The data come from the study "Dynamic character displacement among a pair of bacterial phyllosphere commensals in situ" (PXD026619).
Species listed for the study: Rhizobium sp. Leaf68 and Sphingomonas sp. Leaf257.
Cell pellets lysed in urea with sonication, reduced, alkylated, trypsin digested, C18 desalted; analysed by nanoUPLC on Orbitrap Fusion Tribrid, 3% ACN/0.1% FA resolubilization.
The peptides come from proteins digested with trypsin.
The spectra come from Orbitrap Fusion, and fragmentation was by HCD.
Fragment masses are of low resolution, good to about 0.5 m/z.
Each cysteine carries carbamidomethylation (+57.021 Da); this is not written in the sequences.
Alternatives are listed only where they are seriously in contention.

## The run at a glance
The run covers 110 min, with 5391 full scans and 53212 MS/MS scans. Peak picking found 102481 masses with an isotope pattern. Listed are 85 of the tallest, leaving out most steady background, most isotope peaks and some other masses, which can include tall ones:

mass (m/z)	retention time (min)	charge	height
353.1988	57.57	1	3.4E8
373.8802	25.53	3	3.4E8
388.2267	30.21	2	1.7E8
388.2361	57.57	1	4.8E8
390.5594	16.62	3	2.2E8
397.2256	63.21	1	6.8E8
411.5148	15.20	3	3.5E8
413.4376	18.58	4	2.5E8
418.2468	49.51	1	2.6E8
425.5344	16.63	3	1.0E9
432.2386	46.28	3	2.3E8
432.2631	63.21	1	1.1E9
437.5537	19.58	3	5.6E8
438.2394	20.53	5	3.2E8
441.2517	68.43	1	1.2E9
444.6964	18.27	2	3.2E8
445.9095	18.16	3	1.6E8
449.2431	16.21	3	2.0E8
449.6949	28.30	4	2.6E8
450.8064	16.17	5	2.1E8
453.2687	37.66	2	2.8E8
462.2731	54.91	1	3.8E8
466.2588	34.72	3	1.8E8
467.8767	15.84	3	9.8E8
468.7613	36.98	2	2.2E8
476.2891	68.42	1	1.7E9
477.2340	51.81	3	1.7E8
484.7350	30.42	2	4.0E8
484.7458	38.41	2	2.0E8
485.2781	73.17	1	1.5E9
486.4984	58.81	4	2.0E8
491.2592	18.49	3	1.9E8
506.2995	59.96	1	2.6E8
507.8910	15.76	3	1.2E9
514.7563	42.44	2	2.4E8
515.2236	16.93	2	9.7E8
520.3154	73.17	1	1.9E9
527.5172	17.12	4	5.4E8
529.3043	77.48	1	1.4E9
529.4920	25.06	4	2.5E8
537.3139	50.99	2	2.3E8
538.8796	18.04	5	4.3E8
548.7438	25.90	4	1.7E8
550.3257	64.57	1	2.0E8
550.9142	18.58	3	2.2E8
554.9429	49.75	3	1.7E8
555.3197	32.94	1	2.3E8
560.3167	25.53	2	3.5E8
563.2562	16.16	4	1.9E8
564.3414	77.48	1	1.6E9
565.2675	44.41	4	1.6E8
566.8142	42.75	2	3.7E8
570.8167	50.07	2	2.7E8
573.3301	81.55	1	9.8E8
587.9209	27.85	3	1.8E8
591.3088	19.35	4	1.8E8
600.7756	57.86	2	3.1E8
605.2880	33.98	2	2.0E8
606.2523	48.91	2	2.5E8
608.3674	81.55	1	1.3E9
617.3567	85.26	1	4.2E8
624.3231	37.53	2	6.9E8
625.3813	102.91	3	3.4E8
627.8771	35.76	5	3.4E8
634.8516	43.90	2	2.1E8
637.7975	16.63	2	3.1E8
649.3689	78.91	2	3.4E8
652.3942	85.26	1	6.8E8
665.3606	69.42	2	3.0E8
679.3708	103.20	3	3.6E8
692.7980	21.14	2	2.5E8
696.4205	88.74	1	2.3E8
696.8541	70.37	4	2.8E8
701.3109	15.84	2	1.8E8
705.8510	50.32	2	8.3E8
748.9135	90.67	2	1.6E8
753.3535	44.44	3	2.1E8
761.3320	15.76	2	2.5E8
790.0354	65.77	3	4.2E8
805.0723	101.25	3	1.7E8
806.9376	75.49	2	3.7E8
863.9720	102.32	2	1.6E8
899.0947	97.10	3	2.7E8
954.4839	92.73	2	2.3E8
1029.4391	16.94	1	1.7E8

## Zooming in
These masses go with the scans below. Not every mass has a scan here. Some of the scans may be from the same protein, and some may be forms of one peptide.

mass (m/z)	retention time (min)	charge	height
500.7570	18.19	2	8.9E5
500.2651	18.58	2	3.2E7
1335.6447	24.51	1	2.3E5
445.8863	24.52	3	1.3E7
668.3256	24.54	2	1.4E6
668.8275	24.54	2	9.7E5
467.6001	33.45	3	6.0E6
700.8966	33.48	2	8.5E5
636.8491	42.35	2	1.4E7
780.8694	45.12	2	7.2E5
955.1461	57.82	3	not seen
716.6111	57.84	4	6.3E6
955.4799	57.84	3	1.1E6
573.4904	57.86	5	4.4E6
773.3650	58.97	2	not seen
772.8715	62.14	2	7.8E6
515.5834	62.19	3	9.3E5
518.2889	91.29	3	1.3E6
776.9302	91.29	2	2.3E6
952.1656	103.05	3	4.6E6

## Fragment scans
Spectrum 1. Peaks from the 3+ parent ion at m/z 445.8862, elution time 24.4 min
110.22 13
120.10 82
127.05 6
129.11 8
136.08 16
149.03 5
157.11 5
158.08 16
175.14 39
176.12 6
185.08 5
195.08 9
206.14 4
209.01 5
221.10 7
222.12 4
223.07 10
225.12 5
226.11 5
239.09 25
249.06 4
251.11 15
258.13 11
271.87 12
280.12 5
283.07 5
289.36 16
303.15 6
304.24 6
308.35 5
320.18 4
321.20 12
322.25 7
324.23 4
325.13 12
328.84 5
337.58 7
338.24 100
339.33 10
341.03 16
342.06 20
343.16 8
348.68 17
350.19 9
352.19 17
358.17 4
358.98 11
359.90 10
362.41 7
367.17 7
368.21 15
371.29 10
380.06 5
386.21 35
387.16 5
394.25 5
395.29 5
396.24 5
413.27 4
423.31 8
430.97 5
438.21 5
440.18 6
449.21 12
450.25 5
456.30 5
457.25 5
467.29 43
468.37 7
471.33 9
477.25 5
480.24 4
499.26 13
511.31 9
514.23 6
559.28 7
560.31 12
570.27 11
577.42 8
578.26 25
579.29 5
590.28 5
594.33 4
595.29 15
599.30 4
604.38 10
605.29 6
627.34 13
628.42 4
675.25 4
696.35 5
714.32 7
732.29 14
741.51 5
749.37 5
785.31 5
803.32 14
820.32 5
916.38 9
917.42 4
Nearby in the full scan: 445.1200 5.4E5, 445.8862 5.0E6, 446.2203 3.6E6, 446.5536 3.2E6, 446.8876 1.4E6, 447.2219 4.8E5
Peak annotations: 175.14 [y1], 338.24 [y2], 467.29 [y3], 595.29 [y4], 249.06 [b2], 386.21 [b3], 499.26 [b4], 570.27 [b5], 627.34 [b6], 741.51 [b7], 371.29 [b7++], 157.11 [y1-H2O], 158.08 [y1-NH3], 320.18 [y2-H2O], 321.20 [y2-NH3], 449.21 [y3-H2O], 578.26 [y4-NH3], 368.21 [b3-H2O], 221.10 [a2], 358.17 [a3], 471.33 [a4], 110.22 [imm. H], 120.10 [imm. F], 136.08 [imm. Y], 387.16 [b3 isotope], 468.37 [y3 isotope], 579.29 [y4-NH3 isotope], 628.42 [b6 isotope]
Leading candidate: FTHLAGNQEYR
Estimated confidence: 99%
Source protein: Alkyl hydroperoxide reductase AhpD (ahpD, A0ABU5LKQ0, Sphingomonas sanguinis)

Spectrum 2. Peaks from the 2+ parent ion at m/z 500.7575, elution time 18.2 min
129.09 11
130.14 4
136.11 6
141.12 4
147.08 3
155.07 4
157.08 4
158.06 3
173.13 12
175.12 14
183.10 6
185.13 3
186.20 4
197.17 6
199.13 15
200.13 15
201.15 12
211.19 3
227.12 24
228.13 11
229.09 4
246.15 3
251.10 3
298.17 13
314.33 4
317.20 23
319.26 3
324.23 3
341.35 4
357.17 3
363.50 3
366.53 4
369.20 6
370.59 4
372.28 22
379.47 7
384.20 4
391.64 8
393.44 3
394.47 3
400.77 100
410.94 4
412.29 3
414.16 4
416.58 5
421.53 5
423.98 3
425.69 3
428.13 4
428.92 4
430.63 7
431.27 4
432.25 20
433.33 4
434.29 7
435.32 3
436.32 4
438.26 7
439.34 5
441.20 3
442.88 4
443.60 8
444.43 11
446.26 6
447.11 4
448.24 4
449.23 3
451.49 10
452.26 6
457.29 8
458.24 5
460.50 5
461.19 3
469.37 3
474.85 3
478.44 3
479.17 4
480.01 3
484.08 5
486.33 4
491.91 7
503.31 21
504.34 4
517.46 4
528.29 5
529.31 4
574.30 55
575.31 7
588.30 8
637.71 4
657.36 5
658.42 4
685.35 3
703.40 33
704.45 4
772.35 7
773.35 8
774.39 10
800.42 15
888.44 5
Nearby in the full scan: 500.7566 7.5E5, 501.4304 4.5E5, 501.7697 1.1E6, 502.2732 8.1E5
Peak annotations: 175.12 [y1], 246.15 [y2], 317.20 [y3], 432.25 [y4], 503.31 [y5], 574.30 [y6], 703.40 [y7], 800.42 [y8], 400.77 [y8++], 444.43 [y9++], 201.15 [b2], 298.17 [b3], 685.35 [y7-H2O], 183.10 [b2-H2O], 173.13 [a2], 433.33 [y4 isotope], 504.34 [y5 isotope], 575.31 [y6 isotope], 704.45 [y7 isotope]
Leading candidate: LSPEAAN[+0.9840]AAR
Estimated confidence: 98%
Source protein: Alkyl hydroperoxide reductase AhpD (ahpD, A0ABU5LKQ0, Sphingomonas sanguinis)

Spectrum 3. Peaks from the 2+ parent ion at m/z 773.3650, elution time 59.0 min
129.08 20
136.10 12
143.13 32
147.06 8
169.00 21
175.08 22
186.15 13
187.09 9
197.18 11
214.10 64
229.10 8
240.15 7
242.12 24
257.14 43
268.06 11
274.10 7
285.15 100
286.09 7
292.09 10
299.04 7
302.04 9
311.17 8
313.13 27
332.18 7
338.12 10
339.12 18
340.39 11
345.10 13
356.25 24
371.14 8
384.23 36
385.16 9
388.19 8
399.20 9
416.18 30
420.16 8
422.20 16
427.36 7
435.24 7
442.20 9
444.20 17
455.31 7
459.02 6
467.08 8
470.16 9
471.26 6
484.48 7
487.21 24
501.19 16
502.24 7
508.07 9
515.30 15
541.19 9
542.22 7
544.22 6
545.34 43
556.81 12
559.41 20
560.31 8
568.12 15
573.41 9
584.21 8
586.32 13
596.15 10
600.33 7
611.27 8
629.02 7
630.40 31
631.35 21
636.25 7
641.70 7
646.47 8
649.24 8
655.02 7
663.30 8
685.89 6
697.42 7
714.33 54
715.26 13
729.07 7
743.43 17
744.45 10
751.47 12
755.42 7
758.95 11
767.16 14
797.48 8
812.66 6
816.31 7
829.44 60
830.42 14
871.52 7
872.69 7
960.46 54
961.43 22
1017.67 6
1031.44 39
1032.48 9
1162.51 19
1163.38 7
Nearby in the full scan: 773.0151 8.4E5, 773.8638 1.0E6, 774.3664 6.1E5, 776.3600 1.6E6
Peak annotations: 175.08 [y1], 338.12 [y2], 501.19 [y3], 600.33 [y4], 714.33 [y5], 829.44 [y6], 960.46 [y7], 1031.44 [y8], 1162.51 [y9], 143.13 [b2], 214.10 [b3], 285.15 [b4], 384.23 [b5], 515.30 [b6], 586.32 [b7], 697.42 [y5-NH3], 186.15 [a3], 257.14 [a4], 356.25 [a5], 487.21 [a6], 136.10 [imm. Y], 385.16 [b5 isotope], 502.24 [y3 isotope], 715.26 [y5 isotope], 830.42 [y6 isotope], 961.43 [y7 isotope], 1032.48 [y8 isotope], 1163.38 [y9 isotope]
Leading candidate: AAAAVMAMN[+0.9840]NVYYR
Estimated confidence: 80%
Alternatives: AAAAVMAMNN[+0.9840]VYYR, probability 20%
The site of the modification is ambiguous.
Source protein: Alkyl hydroperoxide reductase AhpD (ahpD, A0ABU5LKQ0, Sphingomonas sanguinis)

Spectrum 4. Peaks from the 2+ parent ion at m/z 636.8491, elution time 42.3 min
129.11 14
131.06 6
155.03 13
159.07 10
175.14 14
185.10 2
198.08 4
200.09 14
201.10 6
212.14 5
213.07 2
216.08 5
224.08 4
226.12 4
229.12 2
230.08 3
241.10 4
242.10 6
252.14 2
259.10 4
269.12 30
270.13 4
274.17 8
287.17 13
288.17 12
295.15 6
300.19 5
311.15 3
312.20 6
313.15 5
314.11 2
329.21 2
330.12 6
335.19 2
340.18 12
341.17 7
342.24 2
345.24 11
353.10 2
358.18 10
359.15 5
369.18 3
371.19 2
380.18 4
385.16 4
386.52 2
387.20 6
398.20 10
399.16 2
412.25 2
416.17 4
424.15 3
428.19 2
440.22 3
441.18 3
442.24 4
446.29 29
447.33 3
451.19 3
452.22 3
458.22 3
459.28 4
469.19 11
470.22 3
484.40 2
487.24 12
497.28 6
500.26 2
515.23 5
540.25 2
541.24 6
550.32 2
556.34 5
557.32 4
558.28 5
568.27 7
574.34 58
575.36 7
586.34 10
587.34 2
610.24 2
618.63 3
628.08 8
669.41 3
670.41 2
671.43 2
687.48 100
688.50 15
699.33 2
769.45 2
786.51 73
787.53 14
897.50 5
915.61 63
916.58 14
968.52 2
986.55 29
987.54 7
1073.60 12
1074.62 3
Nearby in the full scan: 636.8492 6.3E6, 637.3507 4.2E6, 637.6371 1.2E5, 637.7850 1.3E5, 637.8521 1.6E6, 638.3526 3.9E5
Peak annotations: 175.14 [y1], 274.17 [y2], 345.24 [y3], 446.29 [y4], 574.34 [y5], 687.48 [y6], 786.51 [y7], 915.61 [y8], 986.55 [y9], 1073.60 [y10], 129.11 [b2], 200.09 [b3], 287.17 [b4], 358.18 [b5], 487.24 [b6], 586.34 [b7], 699.33 [b8], 556.34 [y5-H2O], 669.41 [y6-H2O], 769.45 [y7-NH3], 897.50 [y8-H2O], 968.52 [y9-H2O], 269.12 [b4-H2O], 340.18 [b5-H2O], 469.19 [b6-H2O], 568.27 [b7-H2O], 259.10 [a4], 330.12 [a5], 459.28 [a6], 558.28 [a7], 447.33 [y4 isotope], 470.22 [b6-H2O isotope], 575.36 [y5 isotope], 587.34 [b7 isotope], 688.50 [y6 isotope], 787.53 [y7 isotope], 916.58 [y8 isotope], 987.54 [y9 isotope], 1074.62 [y10 isotope]
Leading candidate: AGASAEVIQTAVR
Estimated confidence: 99%
Source protein: Alkyl hydroperoxide reductase AhpD (ahpD, A0ABU5LKQ0, Sphingomonas sanguinis)

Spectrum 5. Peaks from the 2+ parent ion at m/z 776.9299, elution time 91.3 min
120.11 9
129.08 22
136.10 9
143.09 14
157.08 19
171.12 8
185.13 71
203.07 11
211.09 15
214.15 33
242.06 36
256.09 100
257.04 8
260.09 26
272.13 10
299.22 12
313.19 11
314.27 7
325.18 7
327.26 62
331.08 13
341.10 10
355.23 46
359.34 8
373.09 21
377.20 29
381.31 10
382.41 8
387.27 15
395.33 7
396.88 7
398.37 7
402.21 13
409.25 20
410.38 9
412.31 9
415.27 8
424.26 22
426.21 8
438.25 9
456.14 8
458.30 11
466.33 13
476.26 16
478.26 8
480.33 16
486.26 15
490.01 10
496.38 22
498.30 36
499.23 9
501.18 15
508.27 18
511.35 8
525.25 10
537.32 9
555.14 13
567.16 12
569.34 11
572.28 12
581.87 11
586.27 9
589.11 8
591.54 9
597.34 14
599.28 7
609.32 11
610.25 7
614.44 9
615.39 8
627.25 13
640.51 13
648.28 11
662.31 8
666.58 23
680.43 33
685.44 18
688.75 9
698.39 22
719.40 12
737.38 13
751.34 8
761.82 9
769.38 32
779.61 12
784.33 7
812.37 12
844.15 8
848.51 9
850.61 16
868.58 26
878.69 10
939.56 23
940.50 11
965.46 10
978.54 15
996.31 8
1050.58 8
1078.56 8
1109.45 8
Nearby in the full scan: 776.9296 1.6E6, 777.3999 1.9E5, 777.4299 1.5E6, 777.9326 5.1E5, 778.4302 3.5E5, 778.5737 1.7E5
Peak annotations: 203.07 [y2], 498.30 [y5], 698.39 [y7], 769.38 [y8], 868.58 [y9], 939.56 [y10], 185.13 [b2], 256.09 [b3], 355.23 [b4], 486.26 [b5], 614.44 [b6], 685.44 [b7], 784.33 [b8], 751.34 [y8-H2O], 1050.58 [y11-NH3], 157.08 [a2], 327.26 [a4], 458.30 [a5], 586.27 [a6], 597.34 [y6 or b6-NH3], 499.23 [y5 isotope], 940.50 [y10 isotope]
Leading candidate: IAAVMQAVATVHSAIA
Estimated confidence: 99%
Source protein: Alkyl hydroperoxide reductase AhpD (ahpD, A0ABU5LKQ0, Sphingomonas sanguinis)

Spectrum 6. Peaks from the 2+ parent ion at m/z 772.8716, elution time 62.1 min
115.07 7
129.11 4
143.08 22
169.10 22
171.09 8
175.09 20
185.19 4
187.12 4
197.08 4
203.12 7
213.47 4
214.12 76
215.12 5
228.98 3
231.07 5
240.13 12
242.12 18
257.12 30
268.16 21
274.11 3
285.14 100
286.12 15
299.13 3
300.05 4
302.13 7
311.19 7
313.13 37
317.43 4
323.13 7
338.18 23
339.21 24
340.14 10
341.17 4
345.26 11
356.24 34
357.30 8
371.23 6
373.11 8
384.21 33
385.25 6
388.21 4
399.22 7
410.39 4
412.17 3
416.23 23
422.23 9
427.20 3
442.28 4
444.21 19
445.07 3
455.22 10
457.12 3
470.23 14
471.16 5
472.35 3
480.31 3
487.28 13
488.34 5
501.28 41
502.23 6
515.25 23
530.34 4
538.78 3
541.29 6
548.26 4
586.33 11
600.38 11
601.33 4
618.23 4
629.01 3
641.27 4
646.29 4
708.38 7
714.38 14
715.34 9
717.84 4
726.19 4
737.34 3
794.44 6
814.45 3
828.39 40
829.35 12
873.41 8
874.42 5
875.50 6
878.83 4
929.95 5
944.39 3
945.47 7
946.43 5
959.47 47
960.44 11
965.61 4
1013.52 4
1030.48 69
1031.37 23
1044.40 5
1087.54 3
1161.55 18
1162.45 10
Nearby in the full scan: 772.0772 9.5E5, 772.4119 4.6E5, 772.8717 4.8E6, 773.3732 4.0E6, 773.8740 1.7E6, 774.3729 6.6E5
Peak annotations: 175.09 [y1], 338.18 [y2], 501.28 [y3], 600.38 [y4], 714.38 [y5], 828.39 [y6], 959.47 [y7], 1030.48 [y8], 1161.55 [y9], 737.34 [y13++], 143.08 [b2], 214.12 [b3], 285.14 [b4], 384.21 [b5], 515.25 [b6], 586.33 [b7], 945.47 [b10], 1044.40 [b11], 1013.52 [y8-NH3], 268.16 [b4-NH3], 814.45 [b9-NH3], 115.07 [a2], 257.12 [a4], 356.24 [a5], 487.28 [a6], 385.25 [b5 isotope], 502.23 [y3 isotope], 601.33 [y4 isotope], 829.35 [y6 isotope], 946.43 [b10 isotope], 960.44 [y7 isotope], 1031.37 [y8 isotope], 1162.45 [y9 isotope]
Leading candidate: AAAAVMAMNNVYYR
Estimated confidence: 99%
Source protein: Alkyl hydroperoxide reductase AhpD (ahpD, A0ABU5LKQ0, Sphingomonas sanguinis)

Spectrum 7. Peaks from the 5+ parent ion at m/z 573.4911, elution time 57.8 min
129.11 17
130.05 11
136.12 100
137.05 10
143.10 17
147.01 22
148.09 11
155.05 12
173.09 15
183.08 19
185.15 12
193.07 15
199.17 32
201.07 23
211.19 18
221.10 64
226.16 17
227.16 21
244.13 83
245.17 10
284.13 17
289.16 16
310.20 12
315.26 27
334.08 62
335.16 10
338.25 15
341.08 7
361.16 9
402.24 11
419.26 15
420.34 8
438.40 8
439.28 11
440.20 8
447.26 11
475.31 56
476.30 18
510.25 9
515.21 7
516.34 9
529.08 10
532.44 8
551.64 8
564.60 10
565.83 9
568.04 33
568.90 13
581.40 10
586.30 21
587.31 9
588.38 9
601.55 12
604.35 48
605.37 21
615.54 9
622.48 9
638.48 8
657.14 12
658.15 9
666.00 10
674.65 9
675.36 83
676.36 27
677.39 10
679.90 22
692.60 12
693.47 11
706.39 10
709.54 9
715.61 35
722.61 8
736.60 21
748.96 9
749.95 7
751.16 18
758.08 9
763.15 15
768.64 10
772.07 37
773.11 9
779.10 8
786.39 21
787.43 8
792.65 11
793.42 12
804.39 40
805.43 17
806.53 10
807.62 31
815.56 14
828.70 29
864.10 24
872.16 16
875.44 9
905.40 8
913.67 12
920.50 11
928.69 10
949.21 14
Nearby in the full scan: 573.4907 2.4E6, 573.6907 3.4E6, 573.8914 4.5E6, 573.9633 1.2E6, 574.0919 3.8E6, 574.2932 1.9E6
Peak annotations: 244.13 [y2], 315.26 [y3], 475.31 [y4], 604.35 [y5], 675.36 [y6], 804.39 [y7], 875.44 [y8], 438.40 [y8++], 221.10 [b2], 334.08 [b3], 447.26 [b4], 129.11 [y1-H2O], 226.16 [y2-H2O], 227.16 [y2-NH3], 586.30 [y5-H2O], 786.39 [y7-H2O], 532.44 [a5], 136.12 [imm. Y], 476.30 [y4 isotope], 605.37 [y5 isotope], 805.43 [y7 isotope]
Leading candidate: YGLLLACAHGTGHKPLVEAAEAECAPK
Estimated confidence: 99%
Source protein: Alkyl hydroperoxide reductase AhpD (ahpD, A0ABU5LKQ0, Sphingomonas sanguinis)

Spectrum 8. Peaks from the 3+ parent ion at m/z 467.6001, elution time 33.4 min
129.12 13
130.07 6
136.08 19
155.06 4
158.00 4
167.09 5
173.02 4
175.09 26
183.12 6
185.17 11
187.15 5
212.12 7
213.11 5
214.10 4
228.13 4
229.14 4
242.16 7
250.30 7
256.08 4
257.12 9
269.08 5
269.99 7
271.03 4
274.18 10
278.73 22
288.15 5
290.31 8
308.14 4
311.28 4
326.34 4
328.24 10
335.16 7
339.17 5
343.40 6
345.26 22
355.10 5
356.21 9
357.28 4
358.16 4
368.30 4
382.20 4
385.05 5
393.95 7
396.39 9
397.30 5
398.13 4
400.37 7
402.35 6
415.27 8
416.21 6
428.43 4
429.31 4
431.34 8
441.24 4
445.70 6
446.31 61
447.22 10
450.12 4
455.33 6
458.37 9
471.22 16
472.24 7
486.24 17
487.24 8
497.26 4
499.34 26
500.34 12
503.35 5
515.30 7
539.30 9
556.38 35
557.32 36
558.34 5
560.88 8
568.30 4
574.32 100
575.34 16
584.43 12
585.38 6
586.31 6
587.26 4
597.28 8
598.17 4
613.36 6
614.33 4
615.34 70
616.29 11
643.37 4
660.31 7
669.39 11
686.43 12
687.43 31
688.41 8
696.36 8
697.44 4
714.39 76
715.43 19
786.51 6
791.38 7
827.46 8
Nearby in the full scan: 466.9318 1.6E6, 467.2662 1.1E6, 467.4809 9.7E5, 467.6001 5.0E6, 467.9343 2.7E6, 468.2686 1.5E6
Against scan 4, this peptide measures about 128.09 Da heavier. Recurring here: that scan's y1, y2, y3, y4, y5, y6 and y7. Shifted by that mass: that scan's b2 to 257.12 (b3 here), b3 to 328.24 (b4 here), b4 to 415.27 (b5 here), b5 to 486.24 (b6 here), b6 to 615.34 (b7 here).
Peak annotations: 175.09 [y1], 274.18 [y2], 345.26 [y3], 446.31 [y4], 574.32 [y5], 687.43 [y6], 786.51 [y7], 458.37 [y8++], 257.12 [b3], 129.12 [b3++], 328.24 [b4], 415.27 [b5], 486.24 [b6], 615.34 [b7], 714.39 [b8], 827.46 [b9], 556.38 [y5-H2O], 557.32 [y5-NH3], 669.39 [y6-H2O], 597.28 [b7-H2O], 696.36 [b8-H2O], 447.22 [y4 isotope], 558.34 [y5-NH3 isotope], 575.34 [y5 isotope], 598.17 [b7-H2O isotope], 616.29 [b7 isotope], 688.41 [y6 isotope], 697.44 [b8-H2O isotope], 715.43 [b8 isotope]
Leading candidate: KAGASAEVIQTAVR
Estimated confidence: 99%
Source protein: Alkyl hydroperoxide reductase AhpD (ahpD, A0ABU5LKQ0, Sphingomonas sanguinis)

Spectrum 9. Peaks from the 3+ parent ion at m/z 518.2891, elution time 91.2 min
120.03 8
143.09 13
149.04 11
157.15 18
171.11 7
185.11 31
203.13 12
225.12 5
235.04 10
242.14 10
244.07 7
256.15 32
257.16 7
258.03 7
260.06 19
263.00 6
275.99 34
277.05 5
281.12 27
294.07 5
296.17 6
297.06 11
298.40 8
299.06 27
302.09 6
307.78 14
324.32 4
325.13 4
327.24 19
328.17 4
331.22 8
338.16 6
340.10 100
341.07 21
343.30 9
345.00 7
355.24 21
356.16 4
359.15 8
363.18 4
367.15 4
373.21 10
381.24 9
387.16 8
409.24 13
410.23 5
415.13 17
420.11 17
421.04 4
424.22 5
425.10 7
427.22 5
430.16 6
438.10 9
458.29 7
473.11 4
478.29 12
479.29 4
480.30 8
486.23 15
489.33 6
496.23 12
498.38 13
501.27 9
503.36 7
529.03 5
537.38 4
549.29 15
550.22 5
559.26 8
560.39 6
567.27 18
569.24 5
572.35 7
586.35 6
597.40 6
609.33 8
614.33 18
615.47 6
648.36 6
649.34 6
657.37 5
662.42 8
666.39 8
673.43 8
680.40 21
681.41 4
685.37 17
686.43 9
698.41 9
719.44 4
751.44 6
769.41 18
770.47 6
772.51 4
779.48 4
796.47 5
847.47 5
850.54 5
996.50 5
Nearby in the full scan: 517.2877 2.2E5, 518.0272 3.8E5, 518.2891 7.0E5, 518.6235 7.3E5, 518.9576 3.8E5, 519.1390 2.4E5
The same neutral mass as scan 5, in a different charge state and at about the same time. Shared peaks include scan 5's b4, b5, b6, b7, y2, y5, y7 and y8.
Peak annotations: 203.13 [y2], 498.38 [y5], 698.41 [y7], 769.41 [y8], 185.11 [b2], 256.15 [b3], 355.24 [b4], 486.23 [b5], 614.33 [b6], 685.37 [b7], 680.40 [y7-H2O], 157.15 [a2], 327.24 [a4], 356.16 [b4 isotope], 615.47 [b6 isotope], 681.41 [y7-H2O isotope], 686.43 [b7 isotope], 770.47 [y8 isotope]
Leading candidate: IAAVMQAVATVHSAIA
Estimated confidence: 99%
Source protein: Alkyl hydroperoxide reductase AhpD (ahpD, A0ABU5LKQ0, Sphingomonas sanguinis)

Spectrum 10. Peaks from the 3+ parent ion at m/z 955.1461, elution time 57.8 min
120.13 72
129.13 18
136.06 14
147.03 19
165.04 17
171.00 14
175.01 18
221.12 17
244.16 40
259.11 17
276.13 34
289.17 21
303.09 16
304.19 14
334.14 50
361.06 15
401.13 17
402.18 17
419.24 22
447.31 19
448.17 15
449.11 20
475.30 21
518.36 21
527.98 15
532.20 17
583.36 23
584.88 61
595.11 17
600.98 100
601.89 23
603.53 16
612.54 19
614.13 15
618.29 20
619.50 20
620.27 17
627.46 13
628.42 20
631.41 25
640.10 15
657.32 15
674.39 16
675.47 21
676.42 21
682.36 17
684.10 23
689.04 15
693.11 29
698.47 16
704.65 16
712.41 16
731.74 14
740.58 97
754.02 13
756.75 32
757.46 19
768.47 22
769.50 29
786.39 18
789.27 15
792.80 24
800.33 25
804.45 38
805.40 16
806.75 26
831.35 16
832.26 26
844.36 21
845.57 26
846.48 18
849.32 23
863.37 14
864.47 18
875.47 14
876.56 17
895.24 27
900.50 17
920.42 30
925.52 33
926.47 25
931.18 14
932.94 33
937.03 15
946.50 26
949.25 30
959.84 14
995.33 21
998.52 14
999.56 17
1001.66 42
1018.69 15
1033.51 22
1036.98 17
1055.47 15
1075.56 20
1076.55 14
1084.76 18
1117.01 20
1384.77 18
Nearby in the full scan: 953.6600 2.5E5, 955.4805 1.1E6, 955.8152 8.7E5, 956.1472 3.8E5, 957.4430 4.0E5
Same neutral mass as scan 7, at another charge and at about the same time. Shared peaks include that scan's b2, b3, b4, y2, y4, y6, y7 and y8.
Peak annotations: 147.03 [y1], 244.16 [y2], 475.30 [y4], 675.47 [y6], 804.45 [y7], 875.47 [y8], 946.50 [y9], 1075.56 [y10], 1384.77 [y13], 693.11 [y13++], 756.75 [y14++], 932.94 [y18++], 1001.66 [y19++], 1036.98 [y20++], 1117.01 [y21++], 221.12 [b2], 334.14 [b3], 447.31 [b4], 631.41 [b6], 999.56 [b9], 676.42 [b13++], 740.58 [b14++], 895.24 [b17++], 995.33 [b19++], 129.13 [y1-H2O], 657.32 [y6-H2O], 786.39 [y7-H2O], 419.24 [a4], 949.25 [precursor-H2O+++], 136.06 [imm. Y], 805.40 [y7 isotope], 1076.55 [y10 isotope]
Leading candidate: YGLLLACAHGTGHKPLVEAAEAECAPK
Estimated confidence: 99%
Source protein: Alkyl hydroperoxide reductase AhpD (ahpD, A0ABU5LKQ0, Sphingomonas sanguinis)

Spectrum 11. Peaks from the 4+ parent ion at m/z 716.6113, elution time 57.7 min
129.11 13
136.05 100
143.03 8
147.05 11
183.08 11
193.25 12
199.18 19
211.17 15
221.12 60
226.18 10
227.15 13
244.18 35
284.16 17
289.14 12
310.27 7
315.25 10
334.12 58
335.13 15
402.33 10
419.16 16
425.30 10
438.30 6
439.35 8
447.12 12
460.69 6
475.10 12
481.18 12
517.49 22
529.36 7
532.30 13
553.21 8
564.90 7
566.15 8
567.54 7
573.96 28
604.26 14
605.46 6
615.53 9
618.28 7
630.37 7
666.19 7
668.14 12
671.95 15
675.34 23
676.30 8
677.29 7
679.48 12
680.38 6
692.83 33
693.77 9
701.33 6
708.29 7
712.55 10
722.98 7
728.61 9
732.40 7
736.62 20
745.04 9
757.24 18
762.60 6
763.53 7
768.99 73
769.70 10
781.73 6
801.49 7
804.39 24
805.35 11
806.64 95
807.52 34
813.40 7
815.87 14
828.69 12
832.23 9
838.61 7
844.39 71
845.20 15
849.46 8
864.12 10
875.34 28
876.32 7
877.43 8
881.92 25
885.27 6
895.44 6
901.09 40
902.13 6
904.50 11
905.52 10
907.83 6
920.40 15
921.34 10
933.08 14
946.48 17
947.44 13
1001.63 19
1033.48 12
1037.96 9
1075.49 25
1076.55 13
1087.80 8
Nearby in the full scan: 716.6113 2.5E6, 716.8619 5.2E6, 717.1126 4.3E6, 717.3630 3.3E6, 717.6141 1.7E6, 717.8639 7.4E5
The same neutral mass as scan 10, in a different charge state and at about the same time. Recurring here: scan 10's y7, y8, y9, y10, y13++, y14++, y18++ and y19++.
Peak annotations: 147.05 [y1], 244.18 [y2], 315.25 [y3], 604.26 [y5], 675.34 [y6], 804.39 [y7], 875.34 [y8], 438.30 [y8++], 946.48 [y9], 1075.49 [y10], 692.83 [y13++], 757.24 [y14++], 904.50 [y17++], 933.08 [y18++], 1001.63 [y19++], 768.99 [y22+++], 806.64 [y23+++], 901.09 [y26+++], 221.12 [b2], 334.12 [b3], 129.11 [y1-H2O], 226.18 [y2-H2O], 227.15 [y2-NH3], 844.39 [y24+++ or b8-H2O], 136.05 [imm. Y], 605.46 [y5 isotope], 805.35 [y7 isotope], 876.32 [y8 isotope], 947.44 [y9 isotope], 1076.55 [y10 isotope]
Leading candidate: YGLLLACAHGTGHKPLVEAAEAECAPK
Estimated confidence: 99%
Source protein: Alkyl hydroperoxide reductase AhpD (ahpD, A0ABU5LKQ0, Sphingomonas sanguinis)

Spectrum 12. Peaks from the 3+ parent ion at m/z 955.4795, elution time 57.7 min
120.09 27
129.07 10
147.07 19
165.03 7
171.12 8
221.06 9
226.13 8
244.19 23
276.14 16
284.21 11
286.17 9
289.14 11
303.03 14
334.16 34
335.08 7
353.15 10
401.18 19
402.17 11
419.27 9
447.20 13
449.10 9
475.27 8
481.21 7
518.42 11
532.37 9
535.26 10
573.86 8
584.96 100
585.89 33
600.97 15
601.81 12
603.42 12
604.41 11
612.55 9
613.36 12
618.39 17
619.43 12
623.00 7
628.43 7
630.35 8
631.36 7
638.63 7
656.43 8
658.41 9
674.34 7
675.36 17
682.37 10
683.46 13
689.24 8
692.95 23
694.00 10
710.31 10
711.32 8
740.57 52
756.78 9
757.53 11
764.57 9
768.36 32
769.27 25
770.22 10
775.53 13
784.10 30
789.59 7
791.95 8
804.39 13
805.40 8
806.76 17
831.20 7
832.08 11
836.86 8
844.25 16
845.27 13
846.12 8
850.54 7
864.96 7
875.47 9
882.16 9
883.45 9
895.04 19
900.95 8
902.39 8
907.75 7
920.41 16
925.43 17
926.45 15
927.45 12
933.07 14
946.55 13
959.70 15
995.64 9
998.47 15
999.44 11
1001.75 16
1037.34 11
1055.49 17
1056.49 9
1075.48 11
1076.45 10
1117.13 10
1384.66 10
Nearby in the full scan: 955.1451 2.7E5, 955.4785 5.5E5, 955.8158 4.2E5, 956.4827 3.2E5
Peak annotations: 147.07 [y1], 244.19 [y2], 475.27 [y4], 675.36 [y6], 804.39 [y7], 875.47 [y8], 946.55 [y9], 1075.48 [y10], 1384.66 [y13], 692.95 [y13++], 756.78 [y14++], 933.07 [y18++], 1001.75 [y19++], 1037.34 [y20++], 1117.13 [y21++], 221.06 [b2], 334.16 [b3], 447.20 [b4], 740.57 [b14++], 959.70 [b18++], 850.54 [b24+++], 129.07 [y1-H2O], 226.13 [y2-H2O], 613.36 [b6-H2O], 603.42 [a6 or y17+++], 805.40 [y7 isotope]
Leading candidate: YGLLLACAHGTGHKPLVEAAEAECAPK as its M+1 isotope
Estimated confidence: 99%
Source protein: Alkyl hydroperoxide reductase AhpD (ahpD, A0ABU5LKQ0, Sphingomonas sanguinis)

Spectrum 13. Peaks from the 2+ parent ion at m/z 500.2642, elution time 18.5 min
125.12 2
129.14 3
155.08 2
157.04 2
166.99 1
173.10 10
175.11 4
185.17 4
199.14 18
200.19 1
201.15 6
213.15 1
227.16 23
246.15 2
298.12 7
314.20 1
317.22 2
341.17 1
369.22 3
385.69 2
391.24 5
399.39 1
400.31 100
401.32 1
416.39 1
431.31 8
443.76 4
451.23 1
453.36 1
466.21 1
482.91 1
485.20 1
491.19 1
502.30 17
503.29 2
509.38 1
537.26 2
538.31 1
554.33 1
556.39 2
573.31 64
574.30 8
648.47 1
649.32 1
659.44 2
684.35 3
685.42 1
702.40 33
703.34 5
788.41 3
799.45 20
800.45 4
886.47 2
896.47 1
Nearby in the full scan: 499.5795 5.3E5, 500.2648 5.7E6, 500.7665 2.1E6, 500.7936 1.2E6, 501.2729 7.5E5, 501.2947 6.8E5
Against scan 2, this peptide measures about 0.99 Da lighter. Recurring here: that scan's b2, b3, y1, y3 and y8++.
Peak annotations: 175.11 [y1], 317.22 [y3], 431.31 [y4], 502.30 [y5], 573.31 [y6], 702.40 [y7], 799.45 [y8], 400.31 [y8++], 443.76 [y9++], 201.15 [b2], 298.12 [b3], 684.35 [y7-H2O], 391.24 [y8-H2O++], 173.10 [a2], 503.29 [y5 isotope], 574.30 [y6 isotope], 703.34 [y7 isotope], 800.45 [y8 isotope]
Leading candidate: LSPEAANAAR
Estimated confidence: 99%
Source protein: Alkyl hydroperoxide reductase AhpD (ahpD, A0ABU5LKQ0, Sphingomonas sanguinis)

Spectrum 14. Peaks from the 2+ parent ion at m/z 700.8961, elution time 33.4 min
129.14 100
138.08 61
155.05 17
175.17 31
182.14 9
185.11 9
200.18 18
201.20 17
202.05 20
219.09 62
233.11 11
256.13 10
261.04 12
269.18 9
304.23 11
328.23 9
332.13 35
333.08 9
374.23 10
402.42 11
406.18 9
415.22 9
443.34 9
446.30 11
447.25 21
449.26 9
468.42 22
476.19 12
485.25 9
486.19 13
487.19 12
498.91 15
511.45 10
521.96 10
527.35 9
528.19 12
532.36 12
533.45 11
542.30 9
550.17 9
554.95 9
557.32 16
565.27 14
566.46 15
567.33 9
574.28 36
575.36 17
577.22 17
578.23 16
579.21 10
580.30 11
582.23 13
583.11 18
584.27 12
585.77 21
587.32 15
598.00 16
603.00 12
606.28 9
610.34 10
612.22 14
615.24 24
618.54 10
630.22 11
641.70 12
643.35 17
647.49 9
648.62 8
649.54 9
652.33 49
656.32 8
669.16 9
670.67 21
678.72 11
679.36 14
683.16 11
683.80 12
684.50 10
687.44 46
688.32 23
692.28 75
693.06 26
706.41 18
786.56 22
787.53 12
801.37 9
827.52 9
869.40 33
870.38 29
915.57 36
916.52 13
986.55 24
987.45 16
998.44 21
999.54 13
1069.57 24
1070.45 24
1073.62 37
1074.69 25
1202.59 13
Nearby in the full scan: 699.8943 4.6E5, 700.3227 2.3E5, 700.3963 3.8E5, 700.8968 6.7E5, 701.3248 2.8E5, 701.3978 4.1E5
The same neutral mass as scan 8, at another charge and at about the same time. The peaks in common include scan 8's b6, b7, b9, y1, y4, y5, y6 and y7.
Peak annotations: 175.17 [y1], 446.30 [y4], 574.28 [y5], 687.44 [y6], 786.56 [y7], 915.57 [y8], 986.55 [y9], 1073.62 [y10], 200.18 [b2], 328.23 [b4], 415.22 [b5], 486.19 [b6], 615.24 [b7], 827.52 [b9], 557.32 [y5-NH3], 182.14 [b2-H2O], 692.28 [precursor-H2O++], 575.36 [y5 isotope], 688.32 [y6 isotope], 787.53 [y7 isotope], 916.52 [y8 isotope], 987.45 [y9 isotope], 1074.69 [y10 isotope]
Leading candidate: KAGASAEVIQTAVR
Estimated confidence: 99%
Source protein: Alkyl hydroperoxide reductase AhpD (ahpD, A0ABU5LKQ0, Sphingomonas sanguinis)

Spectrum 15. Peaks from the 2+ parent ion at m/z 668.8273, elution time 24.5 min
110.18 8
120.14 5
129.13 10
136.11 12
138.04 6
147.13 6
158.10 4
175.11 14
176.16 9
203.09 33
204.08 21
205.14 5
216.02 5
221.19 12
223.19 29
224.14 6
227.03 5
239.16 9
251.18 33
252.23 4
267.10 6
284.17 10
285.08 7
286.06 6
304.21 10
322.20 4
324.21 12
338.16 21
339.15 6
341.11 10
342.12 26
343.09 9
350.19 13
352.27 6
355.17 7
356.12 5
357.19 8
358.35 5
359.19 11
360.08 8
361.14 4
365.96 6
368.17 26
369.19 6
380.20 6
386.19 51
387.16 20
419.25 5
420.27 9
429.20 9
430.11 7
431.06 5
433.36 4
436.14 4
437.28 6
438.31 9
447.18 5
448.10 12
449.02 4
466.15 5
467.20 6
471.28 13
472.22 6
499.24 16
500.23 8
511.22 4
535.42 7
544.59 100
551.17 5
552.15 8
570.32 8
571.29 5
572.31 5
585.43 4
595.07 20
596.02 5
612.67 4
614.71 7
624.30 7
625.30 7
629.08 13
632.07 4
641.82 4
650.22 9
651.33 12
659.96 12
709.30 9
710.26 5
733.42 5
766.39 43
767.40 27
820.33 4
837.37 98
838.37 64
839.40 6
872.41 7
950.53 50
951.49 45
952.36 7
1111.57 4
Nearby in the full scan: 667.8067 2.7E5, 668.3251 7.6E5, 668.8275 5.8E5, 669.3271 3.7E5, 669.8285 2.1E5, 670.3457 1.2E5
Peak annotations: 175.11 [y1], 338.16 [y2], 467.20 [y3], 709.30 [y5], 355.17 [y5++], 766.39 [y6], 837.37 [y7], 950.53 [y8], 544.59 [y9++], 595.07 [y10++], 386.19 [b3], 499.24 [b4], 570.32 [b5], 158.10 [y1-NH3], 820.33 [y7-NH3], 368.17 [b3-H2O], 221.19 [a2], 471.28 [a4], 110.18 [imm. H], 136.11 [imm. Y], 710.26 [y5 isotope], 767.40 [y6 isotope], 838.37 [y7 isotope]
Leading candidate: FTHLAGNQEYR as its M+1 isotope
Estimated confidence: 99%
Source protein: Alkyl hydroperoxide reductase AhpD (ahpD, A0ABU5LKQ0, Sphingomonas sanguinis)

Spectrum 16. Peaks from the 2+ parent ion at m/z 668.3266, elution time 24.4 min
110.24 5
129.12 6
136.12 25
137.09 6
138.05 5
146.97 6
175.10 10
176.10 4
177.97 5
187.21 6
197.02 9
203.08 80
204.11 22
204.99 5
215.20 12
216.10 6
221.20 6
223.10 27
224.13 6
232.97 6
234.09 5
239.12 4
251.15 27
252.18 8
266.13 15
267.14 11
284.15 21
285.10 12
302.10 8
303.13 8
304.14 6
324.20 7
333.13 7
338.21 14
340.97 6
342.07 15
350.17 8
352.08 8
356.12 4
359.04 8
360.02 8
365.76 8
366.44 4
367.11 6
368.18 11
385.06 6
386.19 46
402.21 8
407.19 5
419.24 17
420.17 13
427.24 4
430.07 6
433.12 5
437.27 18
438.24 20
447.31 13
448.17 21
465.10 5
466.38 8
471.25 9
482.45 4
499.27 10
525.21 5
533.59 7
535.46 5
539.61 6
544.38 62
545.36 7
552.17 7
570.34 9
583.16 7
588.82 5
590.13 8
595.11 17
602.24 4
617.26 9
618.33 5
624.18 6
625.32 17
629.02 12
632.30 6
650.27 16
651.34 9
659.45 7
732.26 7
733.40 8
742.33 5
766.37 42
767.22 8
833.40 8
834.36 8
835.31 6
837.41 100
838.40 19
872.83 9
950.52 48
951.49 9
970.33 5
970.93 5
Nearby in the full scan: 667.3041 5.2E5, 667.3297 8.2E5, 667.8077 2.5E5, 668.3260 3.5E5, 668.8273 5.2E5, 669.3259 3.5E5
Same neutral mass as scan 1, at another charge and at about the same time. Recurring here: scan 1's b3, b4, b5, y1 and y2.
Peak annotations: 175.10 [y1], 338.21 [y2], 766.37 [y6], 837.41 [y7], 419.24 [y7++], 950.52 [y8], 544.38 [y9++], 386.19 [b3], 499.27 [b4], 570.34 [b5], 368.18 [b3-H2O], 221.20 [a2], 471.25 [a4], 110.24 [imm. H], 136.12 [imm. Y], 767.22 [y6 isotope], 838.40 [y7 isotope], 951.49 [y8 isotope]
Leading candidate: FTHLAGNQEYR
Estimated confidence: 99%
Source protein: Alkyl hydroperoxide reductase AhpD (ahpD, A0ABU5LKQ0, Sphingomonas sanguinis)

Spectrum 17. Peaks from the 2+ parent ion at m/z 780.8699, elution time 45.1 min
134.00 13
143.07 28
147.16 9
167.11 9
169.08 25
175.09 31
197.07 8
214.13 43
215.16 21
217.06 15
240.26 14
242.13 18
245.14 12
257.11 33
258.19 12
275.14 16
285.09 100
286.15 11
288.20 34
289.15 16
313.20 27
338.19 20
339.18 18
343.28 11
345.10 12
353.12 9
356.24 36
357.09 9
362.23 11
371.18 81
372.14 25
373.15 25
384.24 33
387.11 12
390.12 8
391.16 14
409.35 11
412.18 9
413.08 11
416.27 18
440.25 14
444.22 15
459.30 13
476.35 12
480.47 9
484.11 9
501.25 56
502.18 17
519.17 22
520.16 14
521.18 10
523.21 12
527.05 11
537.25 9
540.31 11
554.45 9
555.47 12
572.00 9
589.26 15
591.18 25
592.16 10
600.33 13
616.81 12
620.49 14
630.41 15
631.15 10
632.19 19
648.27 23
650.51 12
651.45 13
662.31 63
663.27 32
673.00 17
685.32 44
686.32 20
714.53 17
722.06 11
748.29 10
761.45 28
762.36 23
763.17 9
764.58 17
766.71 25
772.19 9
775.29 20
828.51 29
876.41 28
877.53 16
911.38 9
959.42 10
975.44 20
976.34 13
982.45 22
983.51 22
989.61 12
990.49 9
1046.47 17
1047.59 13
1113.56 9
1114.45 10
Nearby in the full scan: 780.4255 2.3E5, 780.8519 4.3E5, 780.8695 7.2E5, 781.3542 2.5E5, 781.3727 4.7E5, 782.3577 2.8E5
Against scan 6, the neutral mass is about 16.00 Da heavier. Recurring here: scan 6's b3, b4, b5, y1, y2, y3, y4 and y6. Moved by the same mass: scan 6's y7 to 975.44, y8 to 1046.47.
Peak annotations: 175.09 [y1], 338.19 [y2], 501.25 [y3], 600.33 [y4], 828.51 [y6], 975.44 [y7], 1046.47 [y8], 143.07 [b2], 214.13 [b3], 285.09 [b4], 384.24 [b5], 356.24 [a5], 502.18 [y3 isotope], 976.34 [y7 isotope], 1047.59 [y8 isotope]
Leading candidate: AAAAVMAM[+15.9949]NNVYYR
Estimated confidence: 95%
Alternatives: AAAAVM[+15.9949]AMNNVYYR, probability 5%
The site of the modification is ambiguous.
Source protein: Alkyl hydroperoxide reductase AhpD (ahpD, A0ABU5LKQ0, Sphingomonas sanguinis)

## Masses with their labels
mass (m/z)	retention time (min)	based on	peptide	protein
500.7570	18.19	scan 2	LSPEAAN[+0.9840]AAR	ahpD
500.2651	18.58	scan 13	LSPEAANAAR	ahpD
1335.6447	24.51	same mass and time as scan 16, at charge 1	FTHLAGNQEYR	ahpD
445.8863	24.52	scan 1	FTHLAGNQEYR	ahpD
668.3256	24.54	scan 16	FTHLAGNQEYR	ahpD
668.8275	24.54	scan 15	FTHLAGNQEYR as its M+1 isotope	ahpD
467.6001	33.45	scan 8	KAGASAEVIQTAVR	ahpD
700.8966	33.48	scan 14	KAGASAEVIQTAVR	ahpD
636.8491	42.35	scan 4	AGASAEVIQTAVR	ahpD
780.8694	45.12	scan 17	AAAAVMAM[+15.9949]NNVYYR (site uncertain)	ahpD
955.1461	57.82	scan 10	YGLLLACAHGTGHKPLVEAAEAECAPK	ahpD
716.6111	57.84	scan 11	YGLLLACAHGTGHKPLVEAAEAECAPK	ahpD
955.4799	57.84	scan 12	YGLLLACAHGTGHKPLVEAAEAECAPK as its M+1 isotope	ahpD
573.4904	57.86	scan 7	YGLLLACAHGTGHKPLVEAAEAECAPK	ahpD
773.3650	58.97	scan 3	AAAAVMAMN[+0.9840]NVYYR (site uncertain)	ahpD
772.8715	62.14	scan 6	AAAAVMAMNNVYYR	ahpD
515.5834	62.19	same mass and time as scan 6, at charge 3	AAAAVMAMNNVYYR	ahpD
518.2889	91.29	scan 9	IAAVMQAVATVHSAIA	ahpD
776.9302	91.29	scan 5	IAAVMQAVATVHSAIA	ahpD
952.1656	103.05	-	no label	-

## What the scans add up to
- Scans 1, 2, 3, 4, 5, 6, 7, 8, 9, 10, 11, 12, 13, 14, 15, 16 and 17: 7 peptides of Alkyl hydroperoxide reductase AhpD (ahpD, A0ABU5LKQ0, Sphingomonas sanguinis). These scans cover residues 36-97 and 144-173 of its 173 residues.